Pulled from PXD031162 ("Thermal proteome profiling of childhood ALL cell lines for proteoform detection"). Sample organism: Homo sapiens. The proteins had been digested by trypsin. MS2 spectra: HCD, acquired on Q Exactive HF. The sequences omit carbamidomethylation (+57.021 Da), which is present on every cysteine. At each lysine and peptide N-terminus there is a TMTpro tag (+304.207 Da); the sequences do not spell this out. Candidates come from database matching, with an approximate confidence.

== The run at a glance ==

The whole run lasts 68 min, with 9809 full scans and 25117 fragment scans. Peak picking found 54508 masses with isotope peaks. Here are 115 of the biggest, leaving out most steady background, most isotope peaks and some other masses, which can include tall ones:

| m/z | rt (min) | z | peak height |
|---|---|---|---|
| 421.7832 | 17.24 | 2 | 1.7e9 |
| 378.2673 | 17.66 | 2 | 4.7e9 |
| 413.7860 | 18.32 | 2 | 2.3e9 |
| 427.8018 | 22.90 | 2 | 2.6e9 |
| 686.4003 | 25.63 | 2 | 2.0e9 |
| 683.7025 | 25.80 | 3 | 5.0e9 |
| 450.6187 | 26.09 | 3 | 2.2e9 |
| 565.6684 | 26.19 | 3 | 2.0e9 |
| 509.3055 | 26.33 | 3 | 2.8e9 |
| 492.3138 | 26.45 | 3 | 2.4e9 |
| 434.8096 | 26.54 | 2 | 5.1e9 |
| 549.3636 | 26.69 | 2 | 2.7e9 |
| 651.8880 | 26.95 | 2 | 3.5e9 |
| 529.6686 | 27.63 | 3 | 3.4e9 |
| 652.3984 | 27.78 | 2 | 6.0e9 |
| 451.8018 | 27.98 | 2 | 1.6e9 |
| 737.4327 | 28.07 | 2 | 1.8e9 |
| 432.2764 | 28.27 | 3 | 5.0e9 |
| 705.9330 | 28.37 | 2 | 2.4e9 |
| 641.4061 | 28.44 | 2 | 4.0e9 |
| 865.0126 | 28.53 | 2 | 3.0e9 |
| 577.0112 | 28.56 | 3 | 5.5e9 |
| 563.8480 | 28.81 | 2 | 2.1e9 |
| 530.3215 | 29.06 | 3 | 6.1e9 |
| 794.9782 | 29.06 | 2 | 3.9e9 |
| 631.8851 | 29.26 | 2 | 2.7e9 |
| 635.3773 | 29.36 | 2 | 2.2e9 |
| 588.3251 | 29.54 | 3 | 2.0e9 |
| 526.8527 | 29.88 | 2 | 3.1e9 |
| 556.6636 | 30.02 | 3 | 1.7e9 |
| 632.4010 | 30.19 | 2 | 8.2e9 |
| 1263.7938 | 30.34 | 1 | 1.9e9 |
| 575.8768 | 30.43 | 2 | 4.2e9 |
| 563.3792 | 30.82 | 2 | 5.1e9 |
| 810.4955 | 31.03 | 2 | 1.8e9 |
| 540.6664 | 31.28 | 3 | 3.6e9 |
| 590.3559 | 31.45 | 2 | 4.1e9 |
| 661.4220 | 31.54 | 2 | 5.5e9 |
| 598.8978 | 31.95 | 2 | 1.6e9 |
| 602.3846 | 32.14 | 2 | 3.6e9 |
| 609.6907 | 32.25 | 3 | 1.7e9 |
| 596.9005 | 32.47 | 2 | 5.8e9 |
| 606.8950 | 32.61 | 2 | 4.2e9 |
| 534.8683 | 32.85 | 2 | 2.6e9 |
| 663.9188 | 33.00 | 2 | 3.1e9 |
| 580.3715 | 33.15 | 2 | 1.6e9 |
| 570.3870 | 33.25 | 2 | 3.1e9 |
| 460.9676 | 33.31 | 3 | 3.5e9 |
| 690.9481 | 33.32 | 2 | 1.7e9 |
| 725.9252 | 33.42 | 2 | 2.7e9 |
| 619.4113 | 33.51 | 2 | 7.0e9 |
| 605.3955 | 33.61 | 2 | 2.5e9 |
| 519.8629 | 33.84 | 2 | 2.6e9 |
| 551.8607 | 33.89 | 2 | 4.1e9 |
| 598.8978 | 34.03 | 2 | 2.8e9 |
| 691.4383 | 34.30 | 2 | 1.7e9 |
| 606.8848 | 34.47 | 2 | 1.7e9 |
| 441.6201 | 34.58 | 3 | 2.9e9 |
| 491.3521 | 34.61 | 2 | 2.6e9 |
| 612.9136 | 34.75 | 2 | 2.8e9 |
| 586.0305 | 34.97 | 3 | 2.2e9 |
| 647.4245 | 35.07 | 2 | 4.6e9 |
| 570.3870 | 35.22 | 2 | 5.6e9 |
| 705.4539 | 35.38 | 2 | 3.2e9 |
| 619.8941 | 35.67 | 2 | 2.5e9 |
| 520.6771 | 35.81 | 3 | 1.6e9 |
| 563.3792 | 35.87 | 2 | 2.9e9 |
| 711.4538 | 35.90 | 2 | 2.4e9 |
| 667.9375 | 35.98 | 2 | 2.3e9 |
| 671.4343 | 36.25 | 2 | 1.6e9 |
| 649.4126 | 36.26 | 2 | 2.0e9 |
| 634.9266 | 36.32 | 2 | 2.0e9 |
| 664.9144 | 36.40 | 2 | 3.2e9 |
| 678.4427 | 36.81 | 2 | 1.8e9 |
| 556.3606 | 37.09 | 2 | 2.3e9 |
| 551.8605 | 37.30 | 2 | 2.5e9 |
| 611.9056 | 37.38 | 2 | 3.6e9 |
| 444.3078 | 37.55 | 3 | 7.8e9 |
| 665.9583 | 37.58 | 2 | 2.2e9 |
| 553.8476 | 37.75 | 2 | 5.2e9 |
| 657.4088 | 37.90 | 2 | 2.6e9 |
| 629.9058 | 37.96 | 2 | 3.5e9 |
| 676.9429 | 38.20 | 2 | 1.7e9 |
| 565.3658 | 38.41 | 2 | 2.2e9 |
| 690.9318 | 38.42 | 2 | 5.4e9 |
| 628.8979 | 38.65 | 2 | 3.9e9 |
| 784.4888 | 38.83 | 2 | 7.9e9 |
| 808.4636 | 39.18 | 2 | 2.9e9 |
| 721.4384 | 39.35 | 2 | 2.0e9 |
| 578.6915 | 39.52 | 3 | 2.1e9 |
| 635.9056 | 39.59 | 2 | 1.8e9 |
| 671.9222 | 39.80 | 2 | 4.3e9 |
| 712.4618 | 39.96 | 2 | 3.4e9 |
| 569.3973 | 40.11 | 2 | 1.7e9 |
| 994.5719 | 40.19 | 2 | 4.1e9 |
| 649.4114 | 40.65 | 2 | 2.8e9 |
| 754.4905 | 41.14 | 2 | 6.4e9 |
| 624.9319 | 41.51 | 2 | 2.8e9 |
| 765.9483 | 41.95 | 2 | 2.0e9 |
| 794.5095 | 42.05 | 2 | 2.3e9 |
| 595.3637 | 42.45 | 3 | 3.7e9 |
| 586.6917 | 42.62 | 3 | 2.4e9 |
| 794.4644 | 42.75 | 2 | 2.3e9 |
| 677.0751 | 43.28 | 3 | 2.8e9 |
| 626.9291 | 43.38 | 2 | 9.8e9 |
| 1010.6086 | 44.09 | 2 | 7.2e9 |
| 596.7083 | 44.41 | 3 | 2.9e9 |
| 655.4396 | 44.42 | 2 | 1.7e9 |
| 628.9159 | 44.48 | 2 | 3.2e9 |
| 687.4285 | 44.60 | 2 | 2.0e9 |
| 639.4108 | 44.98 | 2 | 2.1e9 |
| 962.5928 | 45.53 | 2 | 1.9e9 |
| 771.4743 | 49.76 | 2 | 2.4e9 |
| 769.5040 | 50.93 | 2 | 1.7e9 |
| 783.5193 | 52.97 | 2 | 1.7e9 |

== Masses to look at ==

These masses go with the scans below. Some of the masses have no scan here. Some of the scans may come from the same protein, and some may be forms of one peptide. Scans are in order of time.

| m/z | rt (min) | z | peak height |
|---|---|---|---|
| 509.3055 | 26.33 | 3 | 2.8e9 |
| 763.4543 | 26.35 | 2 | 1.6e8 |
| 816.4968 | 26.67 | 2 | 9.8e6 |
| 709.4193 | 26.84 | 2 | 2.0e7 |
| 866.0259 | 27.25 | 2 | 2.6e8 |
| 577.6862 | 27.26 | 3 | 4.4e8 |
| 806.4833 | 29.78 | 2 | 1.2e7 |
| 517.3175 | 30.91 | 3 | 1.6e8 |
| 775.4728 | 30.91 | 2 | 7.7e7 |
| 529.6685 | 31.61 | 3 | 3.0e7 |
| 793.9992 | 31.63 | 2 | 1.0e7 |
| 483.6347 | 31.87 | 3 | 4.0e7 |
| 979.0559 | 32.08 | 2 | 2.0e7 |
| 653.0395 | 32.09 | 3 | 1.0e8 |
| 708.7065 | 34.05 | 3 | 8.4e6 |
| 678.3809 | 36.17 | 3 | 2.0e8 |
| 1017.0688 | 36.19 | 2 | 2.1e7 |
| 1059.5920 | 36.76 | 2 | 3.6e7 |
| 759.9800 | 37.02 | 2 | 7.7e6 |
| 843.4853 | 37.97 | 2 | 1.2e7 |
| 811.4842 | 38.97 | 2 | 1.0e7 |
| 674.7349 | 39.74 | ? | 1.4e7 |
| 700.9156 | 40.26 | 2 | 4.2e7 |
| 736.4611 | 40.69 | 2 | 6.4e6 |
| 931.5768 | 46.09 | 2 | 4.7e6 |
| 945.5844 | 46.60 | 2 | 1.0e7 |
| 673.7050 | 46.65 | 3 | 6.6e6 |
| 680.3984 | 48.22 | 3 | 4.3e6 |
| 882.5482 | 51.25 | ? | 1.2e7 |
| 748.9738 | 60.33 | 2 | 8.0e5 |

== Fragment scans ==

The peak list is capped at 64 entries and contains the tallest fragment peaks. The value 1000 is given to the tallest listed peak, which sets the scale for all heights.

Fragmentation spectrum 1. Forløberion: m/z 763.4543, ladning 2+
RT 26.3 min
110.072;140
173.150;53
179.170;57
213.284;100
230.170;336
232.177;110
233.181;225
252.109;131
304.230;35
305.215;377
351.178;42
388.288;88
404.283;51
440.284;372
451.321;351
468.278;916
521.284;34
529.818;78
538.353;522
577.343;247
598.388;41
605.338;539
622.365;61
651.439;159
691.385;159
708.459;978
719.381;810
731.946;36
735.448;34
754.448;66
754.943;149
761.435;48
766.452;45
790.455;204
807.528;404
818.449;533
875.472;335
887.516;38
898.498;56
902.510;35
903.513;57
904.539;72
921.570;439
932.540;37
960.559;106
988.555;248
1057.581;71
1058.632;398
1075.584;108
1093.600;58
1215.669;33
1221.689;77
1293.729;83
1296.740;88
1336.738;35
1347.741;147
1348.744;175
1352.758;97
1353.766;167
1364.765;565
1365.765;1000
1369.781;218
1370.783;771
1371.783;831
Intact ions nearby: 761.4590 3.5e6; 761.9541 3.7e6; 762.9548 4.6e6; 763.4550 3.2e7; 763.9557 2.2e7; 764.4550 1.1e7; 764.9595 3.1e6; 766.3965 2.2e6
Peak annotations: 451.321 y_1 +K, 538.353 y_2 +S, 651.439 y_3 +L, 708.459 y_4 +G, 807.528 y_5 +V, 921.570 y_6 +N, 1058.632 y_7 +H, 529.818 y_7++, 468.278 b_1 +Y, 605.338 b_2 +H, 719.381 b_3 +N, 818.449 b_4 +V, 875.472 b_5 +G, 988.555 b_6 +L, 1075.584 b_7 +S, 904.539 y_6-NH3, 1057.581 b_7-H2O, 440.284 a_1, 577.343 a_2, 691.385 a_3, 790.455 a_4, 960.559 a_6, 754.448 p-H2O++, 754.943 p-NH3++, 252.109 internal HN, 351.178 internal HNV, 110.072 imm(H), 305.215 tag ion
Likeliest peptide: YHNVGLSK (high)

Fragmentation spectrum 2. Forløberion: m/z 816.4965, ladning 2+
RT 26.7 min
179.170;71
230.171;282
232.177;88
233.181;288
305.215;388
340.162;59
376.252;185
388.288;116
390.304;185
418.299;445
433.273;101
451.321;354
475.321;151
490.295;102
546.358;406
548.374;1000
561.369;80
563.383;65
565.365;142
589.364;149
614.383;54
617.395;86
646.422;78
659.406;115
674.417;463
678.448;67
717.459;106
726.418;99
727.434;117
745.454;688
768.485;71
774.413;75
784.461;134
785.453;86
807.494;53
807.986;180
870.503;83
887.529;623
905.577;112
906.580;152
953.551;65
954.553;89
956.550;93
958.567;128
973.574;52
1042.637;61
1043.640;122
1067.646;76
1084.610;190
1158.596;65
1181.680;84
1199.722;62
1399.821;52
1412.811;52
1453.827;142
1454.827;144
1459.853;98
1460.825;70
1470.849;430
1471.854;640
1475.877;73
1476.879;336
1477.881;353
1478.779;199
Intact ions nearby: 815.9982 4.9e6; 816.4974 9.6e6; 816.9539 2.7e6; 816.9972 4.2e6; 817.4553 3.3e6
Peak annotations: 451.321 y_1 +K, 548.374 y_2 +P, 887.529 y_5 +PNQ, 958.567 y_6 +A, 418.299 b_1 +L, 546.358 b_2 +Q, 674.417 b_3 +Q, 745.454 b_4 +A, 956.550 b_6 +PN, 1084.610 b_7 +Q, 659.406 y_3-NH3, 870.503 y_5-NH3, 390.304 a_1, 646.422 a_3, 717.459 a_4, 340.162 internal PNQ, 305.215 tag ion
Likeliest peptide: LQQAPNQPK (fairly high)

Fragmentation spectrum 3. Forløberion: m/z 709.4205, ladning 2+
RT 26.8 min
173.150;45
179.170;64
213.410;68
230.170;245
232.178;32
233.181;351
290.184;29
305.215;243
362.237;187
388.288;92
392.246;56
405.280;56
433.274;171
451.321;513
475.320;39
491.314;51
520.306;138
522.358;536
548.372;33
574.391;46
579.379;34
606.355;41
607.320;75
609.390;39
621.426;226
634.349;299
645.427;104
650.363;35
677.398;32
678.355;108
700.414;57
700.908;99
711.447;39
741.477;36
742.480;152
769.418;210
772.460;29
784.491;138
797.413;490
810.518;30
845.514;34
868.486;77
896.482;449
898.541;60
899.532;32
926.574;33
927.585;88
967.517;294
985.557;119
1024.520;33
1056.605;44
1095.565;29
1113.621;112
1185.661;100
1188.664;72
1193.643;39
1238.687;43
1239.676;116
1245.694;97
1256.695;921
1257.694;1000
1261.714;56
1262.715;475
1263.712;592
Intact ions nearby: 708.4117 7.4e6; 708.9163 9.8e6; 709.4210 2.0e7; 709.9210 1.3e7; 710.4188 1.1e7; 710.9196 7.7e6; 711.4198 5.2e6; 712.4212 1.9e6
Peak annotations: 451.321 y_1 +K, 522.358 y_2 +A, 621.426 y_3 +V, 784.491 y_4 +Y, 898.541 y_5 +N, 985.557 y_6 +S, 1056.605 y_7 +A, 362.237 b_1 +G, 433.274 b_2 +A, 520.306 b_3 +S, 634.349 b_4 +N, 797.413 b_5 +Y, 896.482 b_6 +V, 967.517 b_7 +A, 405.280 a_2, 606.355 a_4, 769.418 a_5, 868.486 a_6, 700.414 p-H2O++, 700.908 p-NH3++, 305.215 tag ion
Likeliest peptide: GASNYVAK (high)

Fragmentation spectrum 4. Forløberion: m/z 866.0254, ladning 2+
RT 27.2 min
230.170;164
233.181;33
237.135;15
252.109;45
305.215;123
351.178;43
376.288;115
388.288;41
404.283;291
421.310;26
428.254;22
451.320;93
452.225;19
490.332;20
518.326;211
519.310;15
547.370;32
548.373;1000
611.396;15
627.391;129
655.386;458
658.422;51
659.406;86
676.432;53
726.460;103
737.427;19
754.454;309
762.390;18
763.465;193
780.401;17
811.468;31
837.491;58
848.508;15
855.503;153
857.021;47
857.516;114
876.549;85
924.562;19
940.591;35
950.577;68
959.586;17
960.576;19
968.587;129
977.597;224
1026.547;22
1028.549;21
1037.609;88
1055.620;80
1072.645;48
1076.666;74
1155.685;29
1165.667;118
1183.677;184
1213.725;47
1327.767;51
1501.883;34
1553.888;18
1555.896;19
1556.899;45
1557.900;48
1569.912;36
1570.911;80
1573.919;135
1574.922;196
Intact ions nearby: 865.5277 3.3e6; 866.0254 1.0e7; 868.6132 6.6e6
Peak annotations: 451.320 y_1 +K, 548.373 y_2 +P, 676.432 y_3 +Q, 763.465 y_4 +S, 876.549 y_5 +L, 977.597 y_6 +T, 1076.666 y_7 +V, 1213.725 y_8 +H, 1327.767 y_9 +N, 404.283 b_1 +V, 518.326 b_2 +N, 655.386 b_3 +H, 754.454 b_4 +V, 855.503 b_5 +T, 428.254 b_5++, 968.587 b_6 +L, 1055.620 b_7 +S, 1183.677 b_8 +Q, 658.422 y_3-H2O, 659.406 y_3-NH3, 959.586 y_6-H2O, 960.576 y_6-NH3, 737.427 b_4-NH3, 837.491 b_5-H2O, 950.577 b_6-H2O, 1037.609 b_7-H2O, 519.310 b_7-H2O++, 1165.667 b_8-H2O, 376.288 a_1, 490.332 a_2, 627.391 a_3, 726.460 a_4, 940.591 a_6, 1155.685 a_8, 857.021 p-H2O++, 857.516 p-NH3++, 237.135 internal HV, 252.109 internal NH, 351.178 internal NHV, 452.225 internal NHVT, 305.215 tag ion
Likeliest peptide: VNHVTLSQPK (high)

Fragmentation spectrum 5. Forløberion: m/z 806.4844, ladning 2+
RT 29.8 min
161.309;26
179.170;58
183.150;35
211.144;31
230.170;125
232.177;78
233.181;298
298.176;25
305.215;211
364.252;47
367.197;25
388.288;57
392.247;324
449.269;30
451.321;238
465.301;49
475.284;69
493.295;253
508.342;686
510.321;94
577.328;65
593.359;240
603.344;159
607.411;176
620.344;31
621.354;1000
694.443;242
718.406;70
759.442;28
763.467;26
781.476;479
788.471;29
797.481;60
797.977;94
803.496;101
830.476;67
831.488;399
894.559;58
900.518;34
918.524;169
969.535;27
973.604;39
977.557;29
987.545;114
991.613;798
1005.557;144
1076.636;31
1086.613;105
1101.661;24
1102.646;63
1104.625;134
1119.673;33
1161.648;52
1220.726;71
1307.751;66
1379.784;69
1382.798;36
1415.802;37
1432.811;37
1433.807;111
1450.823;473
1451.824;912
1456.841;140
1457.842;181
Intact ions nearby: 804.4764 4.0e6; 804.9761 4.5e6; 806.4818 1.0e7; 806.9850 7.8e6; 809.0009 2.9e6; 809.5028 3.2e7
Peak annotations: 451.321 y_1 +K, 508.342 y_2 +G, 607.411 y_3 +V, 694.443 y_4 +S, 781.476 y_5 +S, 894.559 y_6 +I, 991.613 y_7 +P, 1119.673 y_8 +Q, 1220.726 y_9 +T, 392.247 b_1 +S, 493.295 b_2 +T, 621.354 b_3 +Q, 718.406 b_4 +P, 831.488 b_5 +I, 918.524 b_6 +S, 1005.557 b_7 +S, 1104.625 b_8 +V, 1161.648 b_9 +G, 763.467 y_5-H2O, 973.604 y_7-H2O, 1101.661 y_8-H2O, 1102.646 y_8-NH3, 475.284 b_2-H2O, 603.344 b_3-H2O, 900.518 b_6-H2O, 987.545 b_7-H2O, 1086.613 b_8-H2O, 364.252 a_1, 465.301 a_2, 593.359 a_3, 803.496 a_5, 977.557 a_7, 1076.636 a_8, 797.481 p-H2O++, 797.977 p-NH3++, 183.150 internal PI-CO, 211.144 internal PI, 298.176 internal PIS, 305.215 tag ion
Likeliest peptide: STQPISSVGK (high)

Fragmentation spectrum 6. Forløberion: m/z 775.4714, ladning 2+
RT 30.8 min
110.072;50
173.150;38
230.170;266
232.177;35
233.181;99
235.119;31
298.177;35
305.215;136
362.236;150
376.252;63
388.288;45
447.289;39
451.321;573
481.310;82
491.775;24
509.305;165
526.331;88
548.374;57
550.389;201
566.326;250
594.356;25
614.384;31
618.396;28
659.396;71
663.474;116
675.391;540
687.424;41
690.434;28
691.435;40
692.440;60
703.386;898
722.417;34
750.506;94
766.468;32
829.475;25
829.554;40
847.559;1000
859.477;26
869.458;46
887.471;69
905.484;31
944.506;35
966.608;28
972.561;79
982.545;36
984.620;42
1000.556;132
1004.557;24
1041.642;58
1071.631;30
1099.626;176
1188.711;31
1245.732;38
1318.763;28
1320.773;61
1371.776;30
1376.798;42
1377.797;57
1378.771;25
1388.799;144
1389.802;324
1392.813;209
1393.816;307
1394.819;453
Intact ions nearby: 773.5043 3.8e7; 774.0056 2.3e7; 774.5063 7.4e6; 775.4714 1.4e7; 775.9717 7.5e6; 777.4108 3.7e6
Peak annotations: 451.321 y_1 +K, 550.389 y_2 +V, 663.474 y_3 +L, 750.506 y_4 +S, 847.559 y_5 +P, 984.620 y_6 +H, 1041.642 y_7 +G, 1188.711 y_8 +F, 362.236 b_1 +G, 509.305 b_2 +F, 566.326 b_3 +G, 703.386 b_4 +H, 887.471 b_6 +PS, 1000.556 b_7 +L, 1099.626 b_8 +V, 829.554 y_5-H2O, 966.608 y_6-H2O, 869.458 b_6-H2O, 982.545 b_7-H2O, 491.775 b_7-H2O++, 481.310 a_2, 675.391 a_4, 859.477 a_6, 972.561 a_7, 1071.631 a_8, 766.468 p-H2O++, 235.119 internal HP, 298.177 internal PSL, 110.072 imm(H), 305.215 tag ion
Likeliest peptide: GFGHPSLVK (high)

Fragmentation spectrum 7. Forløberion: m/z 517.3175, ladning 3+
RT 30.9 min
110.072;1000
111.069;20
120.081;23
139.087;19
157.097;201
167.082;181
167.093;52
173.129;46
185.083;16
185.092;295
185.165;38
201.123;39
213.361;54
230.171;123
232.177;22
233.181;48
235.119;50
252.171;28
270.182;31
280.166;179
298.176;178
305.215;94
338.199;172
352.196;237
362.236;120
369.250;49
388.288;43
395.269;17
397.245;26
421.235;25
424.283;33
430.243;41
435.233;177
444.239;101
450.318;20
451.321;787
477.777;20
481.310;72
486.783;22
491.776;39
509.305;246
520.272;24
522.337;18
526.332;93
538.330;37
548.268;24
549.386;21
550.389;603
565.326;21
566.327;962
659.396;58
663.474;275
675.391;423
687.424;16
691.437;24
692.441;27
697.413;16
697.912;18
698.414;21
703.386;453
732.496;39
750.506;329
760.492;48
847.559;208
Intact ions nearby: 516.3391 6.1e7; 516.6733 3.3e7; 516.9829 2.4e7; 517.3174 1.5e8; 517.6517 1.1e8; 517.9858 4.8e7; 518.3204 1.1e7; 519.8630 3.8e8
Same neutral mass as scan 6, in a different charge state and at about the same time. The peaks in common include that scan's b_2, b_3, b_4, y_1, y_2, y_3, y_4 and y_5.
Peak annotations: 451.321 y_1 +K, 550.389 y_2 +V, 663.474 y_3 +L, 750.506 y_4 +S, 847.559 y_5 +P, 424.283 y_5++, 362.236 b_1 +G, 509.305 b_2 +F, 566.327 b_3 +G, 703.386 b_4 +H, 352.196 b_4++, 444.239 b_6++ +PS, 732.496 y_4-H2O, 435.233 b_6-H2O++, 491.776 b_7-H2O++, 481.310 a_2, 538.330 a_3, 675.391 a_4, 157.097 internal PS-CO, 167.082 internal PS-H2O, 173.129 internal SL-CO, 185.092 internal PS, 201.123 internal SL, 235.119 internal HP, 280.166 internal PSL-H2O, 298.176 internal PSL, 397.245 internal PSLV, 110.072 imm(H), 120.081 imm(F), 305.215 tag ion
Likeliest peptide: GFGHPSLVK (high)

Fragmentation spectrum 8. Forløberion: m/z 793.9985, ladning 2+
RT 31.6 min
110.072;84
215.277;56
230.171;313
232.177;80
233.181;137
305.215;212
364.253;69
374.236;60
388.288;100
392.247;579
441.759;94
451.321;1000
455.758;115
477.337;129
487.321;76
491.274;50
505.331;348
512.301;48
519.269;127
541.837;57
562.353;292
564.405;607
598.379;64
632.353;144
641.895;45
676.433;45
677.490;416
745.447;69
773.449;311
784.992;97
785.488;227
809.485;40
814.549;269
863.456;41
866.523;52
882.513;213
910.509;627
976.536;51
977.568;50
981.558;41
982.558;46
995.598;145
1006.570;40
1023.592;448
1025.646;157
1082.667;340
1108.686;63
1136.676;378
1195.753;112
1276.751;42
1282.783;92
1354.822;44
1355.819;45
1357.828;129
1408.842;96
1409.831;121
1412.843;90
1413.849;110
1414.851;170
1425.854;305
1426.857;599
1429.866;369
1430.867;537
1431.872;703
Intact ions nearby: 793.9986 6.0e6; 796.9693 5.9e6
Peak annotations: 451.321 y_1 +K, 564.405 y_2 +I, 677.490 y_3 +L, 814.549 y_4 +H, 1025.646 y_6 +PN, 1082.667 y_7 +G, 541.837 y_7++, 1195.753 y_8 +I, 598.379 y_8++, 392.247 b_1 +S, 505.331 b_2 +I, 562.353 b_3 +G, 773.449 b_5 +PN, 910.509 b_6 +H, 455.758 b_6++, 1023.592 b_7 +L, 512.301 b_7++, 1136.676 b_8 +I, 487.321 b_2-H2O, 1006.570 b_7-NH3, 364.253 a_1, 477.337 a_2, 882.513 a_6, 995.598 a_7, 1108.686 a_8, 784.992 p-H2O++, 785.488 p-NH3++, 110.072 imm(H), 305.215 tag ion
Likeliest peptide: SIGPNHLIK (high)

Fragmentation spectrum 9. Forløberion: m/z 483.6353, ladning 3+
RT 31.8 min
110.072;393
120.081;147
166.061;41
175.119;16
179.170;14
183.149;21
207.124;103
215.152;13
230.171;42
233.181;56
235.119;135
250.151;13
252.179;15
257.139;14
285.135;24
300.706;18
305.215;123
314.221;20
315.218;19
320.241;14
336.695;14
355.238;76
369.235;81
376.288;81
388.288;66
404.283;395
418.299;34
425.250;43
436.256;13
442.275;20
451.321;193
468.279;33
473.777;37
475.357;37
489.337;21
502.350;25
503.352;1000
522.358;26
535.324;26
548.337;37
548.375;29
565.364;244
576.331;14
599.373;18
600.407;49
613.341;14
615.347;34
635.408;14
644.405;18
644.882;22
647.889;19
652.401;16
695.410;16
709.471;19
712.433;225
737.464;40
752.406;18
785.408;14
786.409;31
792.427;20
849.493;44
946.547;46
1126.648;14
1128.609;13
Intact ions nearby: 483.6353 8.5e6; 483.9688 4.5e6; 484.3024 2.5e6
Peak annotations: 451.321 y_1 +K, 565.364 y_2 +N, 712.433 y_3 +F, 849.493 y_4 +H, 425.250 y_4++, 946.547 y_5 +P, 473.777 y_5++, 404.283 b_1 +V, 503.352 b_2 +V, 600.407 b_3 +P, 737.464 b_4 +H, 369.235 b_4++, 548.337 y_2-NH3, 695.410 y_3-NH3, 376.288 a_1, 475.357 a_2, 709.471 a_4, 207.124 internal PH-CO, 235.119 internal PH, 257.139 internal HF-CO, 285.135 internal HF, 110.072 imm(H), 120.081 imm(F), 305.215 tag ion
Likeliest peptide: VVPHFNK (high)

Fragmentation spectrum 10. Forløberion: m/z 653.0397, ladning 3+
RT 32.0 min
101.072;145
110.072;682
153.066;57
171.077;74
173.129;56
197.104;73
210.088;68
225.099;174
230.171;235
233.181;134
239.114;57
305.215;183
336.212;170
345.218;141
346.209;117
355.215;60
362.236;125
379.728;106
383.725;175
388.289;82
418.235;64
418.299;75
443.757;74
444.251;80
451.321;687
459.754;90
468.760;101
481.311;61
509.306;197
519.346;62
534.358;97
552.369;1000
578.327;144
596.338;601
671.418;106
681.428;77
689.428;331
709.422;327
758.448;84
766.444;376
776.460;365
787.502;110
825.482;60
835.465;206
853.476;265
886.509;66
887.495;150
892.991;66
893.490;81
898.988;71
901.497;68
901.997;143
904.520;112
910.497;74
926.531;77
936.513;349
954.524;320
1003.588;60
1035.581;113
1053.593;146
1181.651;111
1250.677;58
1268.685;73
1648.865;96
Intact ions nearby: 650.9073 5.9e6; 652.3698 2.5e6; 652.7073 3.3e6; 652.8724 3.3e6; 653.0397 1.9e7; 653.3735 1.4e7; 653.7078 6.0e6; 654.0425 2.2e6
Peak annotations: 451.321 y_1 +K, 552.369 y_2 +T, 689.428 y_3 +H, 345.218 y_3++, 776.460 y_4 +S, 904.520 y_5 +Q, 1003.588 y_6 +V, 362.236 b_1 +G, 509.306 b_2 +F, 596.338 b_3 +S, 709.422 b_4 +L, 766.444 b_5 +G, 853.476 b_6 +S, 954.524 b_7 +T, 1053.593 b_8 +V, 1181.651 b_9 +Q, 1268.685 b_10 +S, 534.358 y_2-H2O, 671.418 y_3-H2O, 336.212 y_3-H2O++, 758.448 y_4-H2O, 379.728 y_4-H2O++, 886.509 y_5-H2O, 887.495 y_5-NH3, 443.757 y_5-H2O++, 444.251 y_5-NH3++, 578.327 b_3-H2O, 835.465 b_6-H2O, 936.513 b_7-H2O, 1035.581 b_8-H2O, 1250.677 b_10-H2O, 481.311 a_2, 681.428 a_4, 825.482 a_6, 926.531 a_7, 197.104 internal SH-CO, 225.099 internal SH, 239.114 internal HT, 101.072 imm(Q), 110.072 imm(H), 305.215 tag ion
Likeliest peptide: GFSLGSTVQSHTK (high)

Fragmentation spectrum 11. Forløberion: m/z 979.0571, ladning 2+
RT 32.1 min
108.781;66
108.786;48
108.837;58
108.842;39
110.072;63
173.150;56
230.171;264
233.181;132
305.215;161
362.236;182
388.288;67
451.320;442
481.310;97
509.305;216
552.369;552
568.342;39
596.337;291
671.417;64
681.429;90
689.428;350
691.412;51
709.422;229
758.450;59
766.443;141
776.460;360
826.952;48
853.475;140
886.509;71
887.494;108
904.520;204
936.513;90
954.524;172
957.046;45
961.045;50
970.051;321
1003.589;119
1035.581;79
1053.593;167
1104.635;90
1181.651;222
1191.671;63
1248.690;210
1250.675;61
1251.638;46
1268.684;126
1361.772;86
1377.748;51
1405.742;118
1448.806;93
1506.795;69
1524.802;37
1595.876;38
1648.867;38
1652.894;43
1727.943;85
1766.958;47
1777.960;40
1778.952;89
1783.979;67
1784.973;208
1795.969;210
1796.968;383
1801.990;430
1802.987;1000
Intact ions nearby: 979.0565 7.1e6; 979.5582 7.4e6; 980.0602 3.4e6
Same neutral mass as scan 10, at another charge and at about the same time. The peaks in common include scan 10's b_9, b_10, y_1, y_2, y_3, y_4, y_5 and y_6.
Peak annotations: 451.320 y_1 +K, 552.369 y_2 +T, 689.428 y_3 +H, 776.460 y_4 +S, 904.520 y_5 +Q, 1003.589 y_6 +V, 1104.635 y_7 +T, 1191.671 y_8 +S, 1248.690 y_9 +G, 1361.772 y_10 +L, 1448.806 y_11 +S, 1595.876 y_12 +F, 362.236 b_1 +G, 509.305 b_2 +F, 596.337 b_3 +S, 709.422 b_4 +L, 766.443 b_5 +G, 853.475 b_6 +S, 954.524 b_7 +T, 1053.593 b_8 +V, 1181.651 b_9 +Q, 1268.684 b_10 +S, 1405.742 b_11 +H, 1506.795 b_12 +T, 671.417 y_3-H2O, 758.450 y_4-H2O, 886.509 y_5-H2O, 887.494 y_5-NH3, 691.412 b_4-H2O, 936.513 b_7-H2O, 1035.581 b_8-H2O, 1250.675 b_10-H2O, 481.310 a_2, 568.342 a_3, 681.429 a_4, 1377.748 a_11, 970.051 p-H2O++, 110.072 imm(H), 305.215 tag ion
Likeliest peptide: GFSLGSTVQSHTK (high)

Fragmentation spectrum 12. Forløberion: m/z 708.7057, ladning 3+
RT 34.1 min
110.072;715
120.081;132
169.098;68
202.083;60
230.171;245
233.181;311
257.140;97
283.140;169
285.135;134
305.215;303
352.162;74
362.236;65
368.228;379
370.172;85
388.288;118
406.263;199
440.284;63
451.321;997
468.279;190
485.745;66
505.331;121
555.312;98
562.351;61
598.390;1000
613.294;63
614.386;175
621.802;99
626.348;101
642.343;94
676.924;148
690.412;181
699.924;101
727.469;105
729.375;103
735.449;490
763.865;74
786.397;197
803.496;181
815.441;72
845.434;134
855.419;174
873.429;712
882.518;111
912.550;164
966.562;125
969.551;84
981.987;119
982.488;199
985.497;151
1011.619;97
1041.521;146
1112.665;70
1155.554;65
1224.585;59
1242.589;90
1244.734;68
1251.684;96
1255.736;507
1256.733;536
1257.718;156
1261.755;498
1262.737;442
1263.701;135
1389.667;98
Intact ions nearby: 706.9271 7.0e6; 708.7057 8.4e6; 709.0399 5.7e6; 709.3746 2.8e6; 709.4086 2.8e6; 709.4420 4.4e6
Peak annotations: 451.321 y_1 +K, 598.390 y_2 +F, 735.449 y_3 +H, 368.228 y_3++, 882.518 y_4 +F, 969.551 y_5 +S, 1251.684 y_8 +PAN, 626.348 y_8++, 468.279 b_1 +Y, 555.312 b_2 +S, 642.343 b_3 +S, 729.375 b_4 +S, 786.397 b_5 +G, 873.429 b_6 +S, 1041.521 b_8 +PA, 1155.554 b_9 +N, 1242.589 b_10 +S, 1389.667 b_11 +F, 763.865 b_12++ +H, 855.419 b_6-H2O, 1224.585 b_10-H2O, 440.284 a_1, 845.434 a_6, 169.098 internal PA, 202.083 internal NS, 257.140 internal FH-CO, 283.140 internal PAN, 285.135 internal FH, 370.172 internal SPAN, 110.072 imm(H), 120.081 imm(F), 305.215 tag ion
Likeliest peptide: YSSSGSPANSFHFK (high)

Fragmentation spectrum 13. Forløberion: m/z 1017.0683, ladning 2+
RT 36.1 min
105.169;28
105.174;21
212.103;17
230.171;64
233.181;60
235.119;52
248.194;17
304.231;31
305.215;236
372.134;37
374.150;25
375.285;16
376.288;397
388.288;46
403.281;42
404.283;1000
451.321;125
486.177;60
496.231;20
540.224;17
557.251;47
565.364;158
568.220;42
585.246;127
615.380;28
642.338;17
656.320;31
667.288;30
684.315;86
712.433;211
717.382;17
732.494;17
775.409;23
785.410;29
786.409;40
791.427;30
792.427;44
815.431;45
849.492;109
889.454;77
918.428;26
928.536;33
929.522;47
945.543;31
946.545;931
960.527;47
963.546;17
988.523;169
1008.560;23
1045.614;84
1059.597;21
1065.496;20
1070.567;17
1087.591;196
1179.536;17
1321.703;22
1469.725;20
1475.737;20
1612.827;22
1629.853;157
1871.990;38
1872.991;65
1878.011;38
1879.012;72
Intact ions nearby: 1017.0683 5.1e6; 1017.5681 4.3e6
Relative to scan 9, this peptide measures about 584.24 Da heavier. Shared peaks include scan 9's b_1, y_1, y_2, y_3, y_4 and y_5. Moved by the same mass: that scan's b_2 to 1087.591 (b_7 here), b_4 to 1321.703 (b_9 here).
Peak annotations: 451.321 y_1 +K, 565.364 y_2 +N, 712.433 y_3 +F, 849.492 y_4 +H, 946.545 y_5 +P, 1045.614 y_6 +V, 1629.853 y_11, 815.431 y_11++, 404.283 b_1 +V, 615.380 b_3 +PN, 775.409 b_4 +C, 889.454 b_5 +N, 988.523 b_6 +V, 1087.591 b_7 +V, 1321.703 b_9 +PH, 929.522 y_5-NH3, 1612.827 y_11-NH3, 1070.567 b_7-NH3, 376.288 a_1, 960.527 a_6, 1059.597 a_7, 1008.560 p-NH3++, 212.103 internal PN, 235.119 internal PH, 372.134 internal PNC, 374.150 internal CNV, 486.177 internal PNCN, 496.231 internal PHFN, 585.246 internal PNCNV, 684.315 internal PNCNVV, 305.215 tag ion
Likeliest peptide: VPNCNVVPHFNK (high)

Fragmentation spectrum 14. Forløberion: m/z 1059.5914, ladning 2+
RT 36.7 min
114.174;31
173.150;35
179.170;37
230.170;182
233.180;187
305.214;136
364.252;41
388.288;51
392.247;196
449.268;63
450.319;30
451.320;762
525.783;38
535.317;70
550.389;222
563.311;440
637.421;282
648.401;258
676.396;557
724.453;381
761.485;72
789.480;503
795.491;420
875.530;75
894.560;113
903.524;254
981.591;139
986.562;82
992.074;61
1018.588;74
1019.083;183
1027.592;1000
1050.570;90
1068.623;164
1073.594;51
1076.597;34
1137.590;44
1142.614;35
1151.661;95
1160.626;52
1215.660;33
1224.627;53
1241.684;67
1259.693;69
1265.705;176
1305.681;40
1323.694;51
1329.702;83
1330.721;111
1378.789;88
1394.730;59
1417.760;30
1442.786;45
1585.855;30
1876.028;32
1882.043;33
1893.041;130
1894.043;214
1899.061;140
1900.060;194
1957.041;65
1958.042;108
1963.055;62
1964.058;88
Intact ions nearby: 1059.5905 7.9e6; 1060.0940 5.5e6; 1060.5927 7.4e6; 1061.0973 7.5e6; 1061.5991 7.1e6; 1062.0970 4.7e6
Peak annotations: 451.320 y_1 +K, 550.389 y_2 +V, 637.421 y_3 +S, 724.453 y_4 +S, 795.491 y_5 +A, 894.560 y_6 +V, 981.591 y_7 +S, 1068.623 y_8 +S, 1215.660 y_9 +M[Oxidation], 1329.702 y_10 +N, 1442.786 y_11 +I, 392.247 b_1 +S, 449.268 b_2 +G, 563.311 b_3 +N, 676.396 b_4 +I, 789.480 b_5 +I, 903.524 b_6 +N, 1137.590 b_8 +M[Oxidation]S, 1224.627 b_9 +S, 1323.694 b_10 +V, 1394.730 b_11 +A, 1151.661 y_9-CH4SO, 1265.705 y_10-CH4SO, 1378.789 y_11-CH4SO, 986.562 b_7-CH4SO, 1073.594 b_8-CH4SO, 1160.626 b_9-CH4SO, 1259.693 b_10-CH4SO, 1305.681 b_10-H2O, 1417.760 b_12-CH4SO, 364.252 a_1, 535.317 a_3, 648.401 a_4, 761.485 a_5, 875.530 a_6, 1027.592 p-CH4SO++, 305.214 tag ion
Likeliest peptide: SGNIINM[Oxidation]SSVASSVK (high)

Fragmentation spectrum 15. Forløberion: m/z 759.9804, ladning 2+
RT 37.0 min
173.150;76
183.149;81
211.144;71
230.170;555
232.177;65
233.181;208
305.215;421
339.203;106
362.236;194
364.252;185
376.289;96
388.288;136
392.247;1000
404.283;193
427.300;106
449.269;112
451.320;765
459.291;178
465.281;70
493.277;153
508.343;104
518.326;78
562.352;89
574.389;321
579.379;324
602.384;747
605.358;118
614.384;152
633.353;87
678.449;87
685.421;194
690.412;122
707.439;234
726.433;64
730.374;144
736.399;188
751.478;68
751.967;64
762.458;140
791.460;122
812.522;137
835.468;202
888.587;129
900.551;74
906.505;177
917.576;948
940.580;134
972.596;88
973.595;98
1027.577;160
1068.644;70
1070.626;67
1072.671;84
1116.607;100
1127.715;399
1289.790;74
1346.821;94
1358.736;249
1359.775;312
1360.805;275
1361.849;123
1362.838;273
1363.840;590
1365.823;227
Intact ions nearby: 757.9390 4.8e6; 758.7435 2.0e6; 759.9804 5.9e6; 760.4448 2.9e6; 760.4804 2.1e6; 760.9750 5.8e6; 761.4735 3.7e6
Peak annotations: 451.320 y_1 +K, 579.379 y_2 +Q, 707.439 y_3 +Q, 917.576 y_5 +PL, 459.291 y_5++, 1127.715 y_7 +PL, 392.247 b_1 +S, 602.384 b_3 +PL, 812.522 b_5 +PL, 940.580 b_6 +Q, 1068.644 b_7 +Q, 562.352 y_2-NH3, 690.412 y_3-NH3, 900.551 y_5-NH3, 364.252 a_1, 574.389 a_3, 183.149 internal PL-CO, 211.144 internal PL, 339.203 internal PLQ, 305.215 tag ion
Likeliest peptide: SPLPLQQK (fairly high)
Probable second peptide in the scan: VNSMVAYK, charge 2, m/z 760.45; its peaks: 518.326 b_2, 605.358 b_3, 614.384 y_2, 685.421 y_3, 736.399 b_4, 835.468 b_5, 906.505 b_6, 1116.607 y_7

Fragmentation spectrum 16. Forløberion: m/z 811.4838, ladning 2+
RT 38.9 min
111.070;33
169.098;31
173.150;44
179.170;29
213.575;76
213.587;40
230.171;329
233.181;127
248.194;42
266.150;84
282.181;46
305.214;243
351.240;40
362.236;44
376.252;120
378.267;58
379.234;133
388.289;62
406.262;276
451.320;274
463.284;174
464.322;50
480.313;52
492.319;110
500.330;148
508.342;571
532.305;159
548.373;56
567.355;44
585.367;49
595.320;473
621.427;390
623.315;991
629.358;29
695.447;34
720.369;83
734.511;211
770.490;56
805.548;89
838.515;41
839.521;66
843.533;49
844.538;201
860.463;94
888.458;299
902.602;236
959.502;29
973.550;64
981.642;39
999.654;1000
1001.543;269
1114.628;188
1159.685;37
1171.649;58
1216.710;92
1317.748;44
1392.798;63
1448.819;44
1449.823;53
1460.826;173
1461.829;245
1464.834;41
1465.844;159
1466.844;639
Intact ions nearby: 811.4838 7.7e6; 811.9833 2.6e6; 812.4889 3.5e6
Peak annotations: 451.320 y_1 +K, 508.342 y_2 +G, 621.427 y_3 +L, 734.511 y_4 +L, 805.548 y_5 +A, 902.602 y_6 +P, 999.654 y_7 +P, 500.330 y_7++, 1159.685 y_8 +C, 1216.710 y_9 +G, 406.262 b_1 +T, 463.284 b_2 +G, 623.315 b_3 +C, 720.369 b_4 +P, 888.458 b_6 +PA, 1001.543 b_7 +L, 1114.628 b_8 +L, 1171.649 b_9 +G, 378.267 a_1, 595.320 a_3, 860.463 a_6, 973.550 a_7, 169.098 internal PA, 266.150 internal PPA, 282.181 internal PAL, 379.234 internal PPAL, 492.319 internal PPALL, 305.214 tag ion
Likeliest peptide: TGCPPALLGK (high)

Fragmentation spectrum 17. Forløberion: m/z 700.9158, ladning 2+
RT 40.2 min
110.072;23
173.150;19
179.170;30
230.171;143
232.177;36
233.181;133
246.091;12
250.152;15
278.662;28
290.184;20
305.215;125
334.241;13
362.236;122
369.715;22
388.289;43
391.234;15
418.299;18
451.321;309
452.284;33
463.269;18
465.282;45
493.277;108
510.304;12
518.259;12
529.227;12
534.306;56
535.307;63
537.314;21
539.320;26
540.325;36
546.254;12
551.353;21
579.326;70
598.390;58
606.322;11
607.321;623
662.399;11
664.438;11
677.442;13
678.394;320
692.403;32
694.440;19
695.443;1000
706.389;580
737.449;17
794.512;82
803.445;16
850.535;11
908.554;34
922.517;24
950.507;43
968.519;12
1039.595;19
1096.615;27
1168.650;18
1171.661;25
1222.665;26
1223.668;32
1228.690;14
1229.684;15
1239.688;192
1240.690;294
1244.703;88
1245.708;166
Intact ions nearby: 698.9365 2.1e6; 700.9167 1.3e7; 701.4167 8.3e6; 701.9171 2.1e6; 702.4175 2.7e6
Peak annotations: 451.321 y_1 +K, 598.390 y_2 +F, 695.443 y_3 +P, 794.512 y_4 +V, 908.554 y_5 +N, 1039.595 y_6 +M, 362.236 b_1 +G, 493.277 b_2 +M, 607.321 b_3 +N, 706.389 b_4 +V, 803.445 b_5 +P, 950.507 b_6 +F, 334.241 a_1, 465.282 a_2, 579.326 a_3, 678.394 a_4, 922.517 a_6, 692.403 p-NH3++, 246.091 internal MN, 305.215 tag ion
Likeliest peptide: GMNVPFK (high)

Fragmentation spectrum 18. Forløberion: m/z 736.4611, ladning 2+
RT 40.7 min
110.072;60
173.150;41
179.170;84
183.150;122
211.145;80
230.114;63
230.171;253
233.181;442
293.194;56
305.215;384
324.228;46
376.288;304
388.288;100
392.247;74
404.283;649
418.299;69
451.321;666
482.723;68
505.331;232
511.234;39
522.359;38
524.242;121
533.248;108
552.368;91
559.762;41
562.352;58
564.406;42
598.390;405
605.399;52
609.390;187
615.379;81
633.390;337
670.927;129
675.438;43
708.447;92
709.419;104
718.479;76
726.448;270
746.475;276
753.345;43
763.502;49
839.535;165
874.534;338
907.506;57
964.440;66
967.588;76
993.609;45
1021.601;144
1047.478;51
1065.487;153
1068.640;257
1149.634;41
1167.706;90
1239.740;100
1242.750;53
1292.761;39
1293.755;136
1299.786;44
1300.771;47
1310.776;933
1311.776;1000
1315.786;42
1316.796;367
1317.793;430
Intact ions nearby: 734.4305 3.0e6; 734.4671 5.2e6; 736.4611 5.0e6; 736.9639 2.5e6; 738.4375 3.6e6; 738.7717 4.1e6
Peak annotations: 451.321 y_1 +K, 598.390 y_2 +F, 726.448 y_3 +Q, 839.535 y_4 +L, 967.588 y_5 +Q, 1068.640 y_6 +T, 404.283 b_1 +V, 505.331 b_2 +T, 633.390 b_3 +Q, 746.475 b_4 +L, 874.534 b_5 +Q, 1021.601 b_6 +F, 709.419 y_3-NH3, 615.379 b_3-H2O, 376.288 a_1, 605.399 a_3, 718.479 a_4, 993.609 a_6, 305.215 tag ion
Likeliest peptide: VTQLQFK (high)

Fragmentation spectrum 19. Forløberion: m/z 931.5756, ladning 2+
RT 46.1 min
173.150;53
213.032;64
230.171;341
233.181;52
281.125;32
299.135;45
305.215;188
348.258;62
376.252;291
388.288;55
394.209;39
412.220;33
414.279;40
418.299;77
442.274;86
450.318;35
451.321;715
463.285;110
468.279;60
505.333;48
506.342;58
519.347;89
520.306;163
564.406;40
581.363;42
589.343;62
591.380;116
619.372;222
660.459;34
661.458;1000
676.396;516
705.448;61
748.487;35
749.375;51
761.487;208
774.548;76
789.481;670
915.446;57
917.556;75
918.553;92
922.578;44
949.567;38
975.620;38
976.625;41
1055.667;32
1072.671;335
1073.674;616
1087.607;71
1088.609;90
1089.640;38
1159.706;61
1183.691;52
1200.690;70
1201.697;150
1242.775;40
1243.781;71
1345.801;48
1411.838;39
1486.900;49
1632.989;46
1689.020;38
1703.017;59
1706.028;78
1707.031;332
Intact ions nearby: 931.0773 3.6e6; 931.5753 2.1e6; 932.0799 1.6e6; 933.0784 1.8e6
Peak annotations: nothing assigned
Likeliest peptide: none found

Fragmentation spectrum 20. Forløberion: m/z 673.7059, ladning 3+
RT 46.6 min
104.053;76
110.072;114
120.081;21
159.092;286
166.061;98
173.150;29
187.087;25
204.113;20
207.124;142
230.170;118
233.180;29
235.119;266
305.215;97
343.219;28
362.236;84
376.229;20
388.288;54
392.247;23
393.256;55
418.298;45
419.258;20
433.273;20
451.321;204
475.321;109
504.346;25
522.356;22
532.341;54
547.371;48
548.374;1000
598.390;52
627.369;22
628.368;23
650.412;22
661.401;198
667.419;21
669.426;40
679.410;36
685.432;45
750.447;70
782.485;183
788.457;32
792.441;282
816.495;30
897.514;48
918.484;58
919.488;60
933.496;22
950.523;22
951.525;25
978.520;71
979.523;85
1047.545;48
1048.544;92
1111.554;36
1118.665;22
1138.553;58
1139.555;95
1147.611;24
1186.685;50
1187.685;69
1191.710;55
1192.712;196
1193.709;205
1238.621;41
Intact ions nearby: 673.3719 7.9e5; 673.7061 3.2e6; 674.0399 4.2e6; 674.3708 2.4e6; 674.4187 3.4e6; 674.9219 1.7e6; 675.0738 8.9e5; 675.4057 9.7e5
Peak annotations: 451.321 y_1 +K, 548.374 y_2 +P, 685.432 y_3 +H, 343.219 y_3++, 782.485 y_4 +P, 362.236 b_1 +G, 475.321 b_2 +I, 661.401 b_3 +W, 792.441 b_4 +M, 978.520 b_5 +W, 1138.553 b_6 +C, 667.419 y_3-H2O, 950.523 a_5, 207.124 internal PH-CO, 235.119 internal PH, 104.053 imm(M), 110.072 imm(H), 159.092 imm(W), 305.215 tag ion, 951.525 a_5 M+1, 979.523 b_5 M+1
Likeliest peptide: GIWMWCVPHPK (high)

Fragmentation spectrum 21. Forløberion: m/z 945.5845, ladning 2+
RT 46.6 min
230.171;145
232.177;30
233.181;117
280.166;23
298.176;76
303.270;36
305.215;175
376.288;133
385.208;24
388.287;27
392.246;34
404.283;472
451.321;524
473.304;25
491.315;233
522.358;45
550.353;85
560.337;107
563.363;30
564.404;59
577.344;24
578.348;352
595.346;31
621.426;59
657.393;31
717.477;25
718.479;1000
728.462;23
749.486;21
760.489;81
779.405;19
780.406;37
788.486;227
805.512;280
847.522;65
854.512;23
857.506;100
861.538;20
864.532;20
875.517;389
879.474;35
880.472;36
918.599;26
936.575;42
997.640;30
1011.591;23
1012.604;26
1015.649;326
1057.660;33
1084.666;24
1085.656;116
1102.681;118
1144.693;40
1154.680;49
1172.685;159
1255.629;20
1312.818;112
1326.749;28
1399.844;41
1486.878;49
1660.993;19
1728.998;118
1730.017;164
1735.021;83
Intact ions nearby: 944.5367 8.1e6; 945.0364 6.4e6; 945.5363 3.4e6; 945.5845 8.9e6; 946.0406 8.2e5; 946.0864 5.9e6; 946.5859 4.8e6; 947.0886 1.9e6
Peak annotations: 451.321 y_1 +K, 564.404 y_2 +I, 621.426 y_3 +G, 718.479 y_4 +P, 805.512 y_5 +S, 918.599 y_6 +L, 1015.649 y_7 +P, 1102.681 y_8 +S, 1312.818 y_10 +PL, 1399.844 y_11 +S, 1486.878 y_12 +S, 404.283 b_1 +V, 491.315 b_2 +S, 578.348 b_3 +S, 788.486 b_5 +PL, 875.517 b_6 +S, 1085.656 b_8 +PL, 1172.685 b_9 +S, 1326.749 b_11 +PG, 997.640 y_7-H2O, 1084.666 y_8-H2O, 473.304 b_2-H2O, 560.337 b_3-H2O, 657.393 b_4-H2O, 857.506 b_6-H2O, 1154.680 b_9-H2O, 376.288 a_1, 550.353 a_3, 760.489 a_5, 847.522 a_6, 1057.660 a_8, 1144.693 a_9, 936.575 p-H2O++, 280.166 internal SPL-H2O, 298.176 internal SPL, 385.208 internal SSPL, 595.346 internal PLSPLS, 305.215 tag ion
Likeliest peptide: VSSPLSPLSPGIK (high)

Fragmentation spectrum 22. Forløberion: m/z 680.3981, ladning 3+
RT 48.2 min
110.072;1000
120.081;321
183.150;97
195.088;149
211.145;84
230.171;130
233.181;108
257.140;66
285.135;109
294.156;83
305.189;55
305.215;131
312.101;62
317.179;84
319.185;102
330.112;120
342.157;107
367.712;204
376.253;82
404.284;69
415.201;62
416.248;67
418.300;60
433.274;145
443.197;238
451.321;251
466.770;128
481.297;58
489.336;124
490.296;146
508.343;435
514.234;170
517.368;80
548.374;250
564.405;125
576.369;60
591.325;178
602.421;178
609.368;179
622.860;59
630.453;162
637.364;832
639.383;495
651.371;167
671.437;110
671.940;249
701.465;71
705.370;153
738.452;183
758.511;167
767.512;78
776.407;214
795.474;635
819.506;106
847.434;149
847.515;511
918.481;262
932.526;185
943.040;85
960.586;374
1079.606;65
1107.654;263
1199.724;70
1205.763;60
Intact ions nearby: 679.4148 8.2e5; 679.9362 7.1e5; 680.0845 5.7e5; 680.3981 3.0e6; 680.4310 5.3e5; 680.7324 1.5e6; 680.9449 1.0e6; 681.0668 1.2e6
Peak annotations: 451.321 y_1 +K, 508.343 y_2 +G, 639.383 y_3 +M, 738.452 y_4 +V, 795.474 y_5 +G, 932.526 y_6 +H, 466.770 y_6++, 1079.606 y_7 +F, 433.274 b_1 +Q, 490.296 b_2 +G, 637.364 b_3 +F, 960.586 b_6 +PII, 1107.654 b_7 +F, 622.860 b_8++ +H, 651.371 b_9++ +G, 609.368 a_3, 183.150 internal PI-CO, 195.088 internal HG, 211.145 internal PI, 257.140 internal FH-CO, 285.135 internal FH, 294.156 internal HGV, 342.157 internal FHG, 110.072 imm(H), 120.081 imm(F), 305.215 tag ion
Likeliest peptide: QGFPIIFHGVMGK (high)

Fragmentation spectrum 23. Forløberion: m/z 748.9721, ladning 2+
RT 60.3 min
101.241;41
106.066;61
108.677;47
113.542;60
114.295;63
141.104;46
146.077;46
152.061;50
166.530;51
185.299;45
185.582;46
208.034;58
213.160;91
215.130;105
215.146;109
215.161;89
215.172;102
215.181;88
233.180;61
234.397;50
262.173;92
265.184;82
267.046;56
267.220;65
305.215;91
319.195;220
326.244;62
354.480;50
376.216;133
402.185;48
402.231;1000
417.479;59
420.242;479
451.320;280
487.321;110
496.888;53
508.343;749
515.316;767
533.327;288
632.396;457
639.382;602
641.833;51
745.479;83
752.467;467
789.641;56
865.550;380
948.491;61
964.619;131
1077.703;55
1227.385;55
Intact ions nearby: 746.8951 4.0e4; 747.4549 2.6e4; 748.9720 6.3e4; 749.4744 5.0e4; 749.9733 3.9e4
Peak annotations: 451.320 y_1 +K, 639.382 y_3 +GM, 752.467 y_4 +L, 865.550 y_5 +L, 964.619 y_6 +V, 533.327 b_2 +VE, 632.396 b_3 +V, 745.479 b_4 +L, 515.316 b_2-H2O, 213.160 internal VL, 326.244 internal VLL, 305.215 tag ion
Likeliest peptide: VEVLLGMK (fairly high)

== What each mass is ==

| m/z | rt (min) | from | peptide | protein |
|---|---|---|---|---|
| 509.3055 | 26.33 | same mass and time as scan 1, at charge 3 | YHNVGLSK | HNRNPD |
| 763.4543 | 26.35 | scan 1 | YHNVGLSK | HNRNPD |
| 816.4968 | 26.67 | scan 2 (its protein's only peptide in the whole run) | LQQAPNQPK | EMSY (rests on one peptide) |
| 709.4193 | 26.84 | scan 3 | GASNYVAK | EEF2K |
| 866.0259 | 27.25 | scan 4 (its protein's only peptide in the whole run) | VNHVTLSQPK | B2M (rests on one peptide) |
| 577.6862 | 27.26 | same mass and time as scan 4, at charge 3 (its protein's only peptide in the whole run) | VNHVTLSQPK | B2M (rests on one peptide) |
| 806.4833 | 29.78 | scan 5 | STQPISSVGK | RBBP6 |
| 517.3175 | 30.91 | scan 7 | GFGHPSLVK | KYAT3 |
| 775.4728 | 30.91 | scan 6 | GFGHPSLVK | KYAT3 |
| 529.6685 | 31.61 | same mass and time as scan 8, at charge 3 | SIGPNHLIK | KYAT3 |
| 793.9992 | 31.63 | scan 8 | SIGPNHLIK | KYAT3 |
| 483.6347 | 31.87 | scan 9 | VVPHFNK | UBA3 |
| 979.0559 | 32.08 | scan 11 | GFSLGSTVQSHTK | GBP1 |
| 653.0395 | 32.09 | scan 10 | GFSLGSTVQSHTK | GBP1 |
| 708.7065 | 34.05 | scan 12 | YSSSGSPANSFHFK | EEF2K |
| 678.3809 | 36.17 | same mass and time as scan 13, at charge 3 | VPNCNVVPHFNK | UBA3 |
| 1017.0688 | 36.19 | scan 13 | VPNCNVVPHFNK | UBA3 |
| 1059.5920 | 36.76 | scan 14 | SGNIINM[Oxidation]SSVASSVK | BDH2 |
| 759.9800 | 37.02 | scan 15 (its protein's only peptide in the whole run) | SPLPLQQK | MAML2 (rests on one peptide) |
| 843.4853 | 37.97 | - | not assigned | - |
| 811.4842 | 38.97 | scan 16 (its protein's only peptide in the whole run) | TGCPPALLGK | ZNF217 (rests on one peptide) |
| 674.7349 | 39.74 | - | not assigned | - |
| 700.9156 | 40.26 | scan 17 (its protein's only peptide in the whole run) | GMNVPFK | LAMTOR4 (rests on one peptide) |
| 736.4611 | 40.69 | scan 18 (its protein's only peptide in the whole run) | VTQLQFK | RILPL2 (rests on one peptide) |
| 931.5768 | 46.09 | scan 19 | not assigned | - |
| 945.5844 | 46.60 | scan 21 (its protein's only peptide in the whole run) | VSSPLSPLSPGIK | CTTNBP2NL (rests on one peptide) |
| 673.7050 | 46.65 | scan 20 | GIWMWCVPHPK | GBP1 (or a close relative) |
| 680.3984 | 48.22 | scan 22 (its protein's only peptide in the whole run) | QGFPIIFHGVMGK | MOV10 (rests on one peptide) |
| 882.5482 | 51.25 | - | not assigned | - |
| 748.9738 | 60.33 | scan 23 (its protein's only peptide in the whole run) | VEVLLGMK | THSD7A (rests on one peptide) |

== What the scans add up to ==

- Scans 3 and 12: 2 peptides of Eukaryotic elongation factor 2 kinase (EEF2K, O00418). These scans cover residues 69-82 and 163-170 of its 725 residues.
- Scans 6, 7 and 8: 2 peptides of Kynurenine--oxoglutarate transaminase 3 (KYAT3, Q6YP21). These scans cover residues 100-108 and 292-300 of its 454 residues.
- Scans 9 and 13: 2 peptides of NEDD8-activating enzyme E1 catalytic subunit (UBA3, Q8TBC4). These scans cover residues 136-147 of its 463 residues.
- Scans 10, 11 and 20: 2 peptides of Guanylate-binding protein 1 (GBP1, P32455). These scans cover residues 64-87 of its 592 residues. 1 of the peptides could also come from a close relative.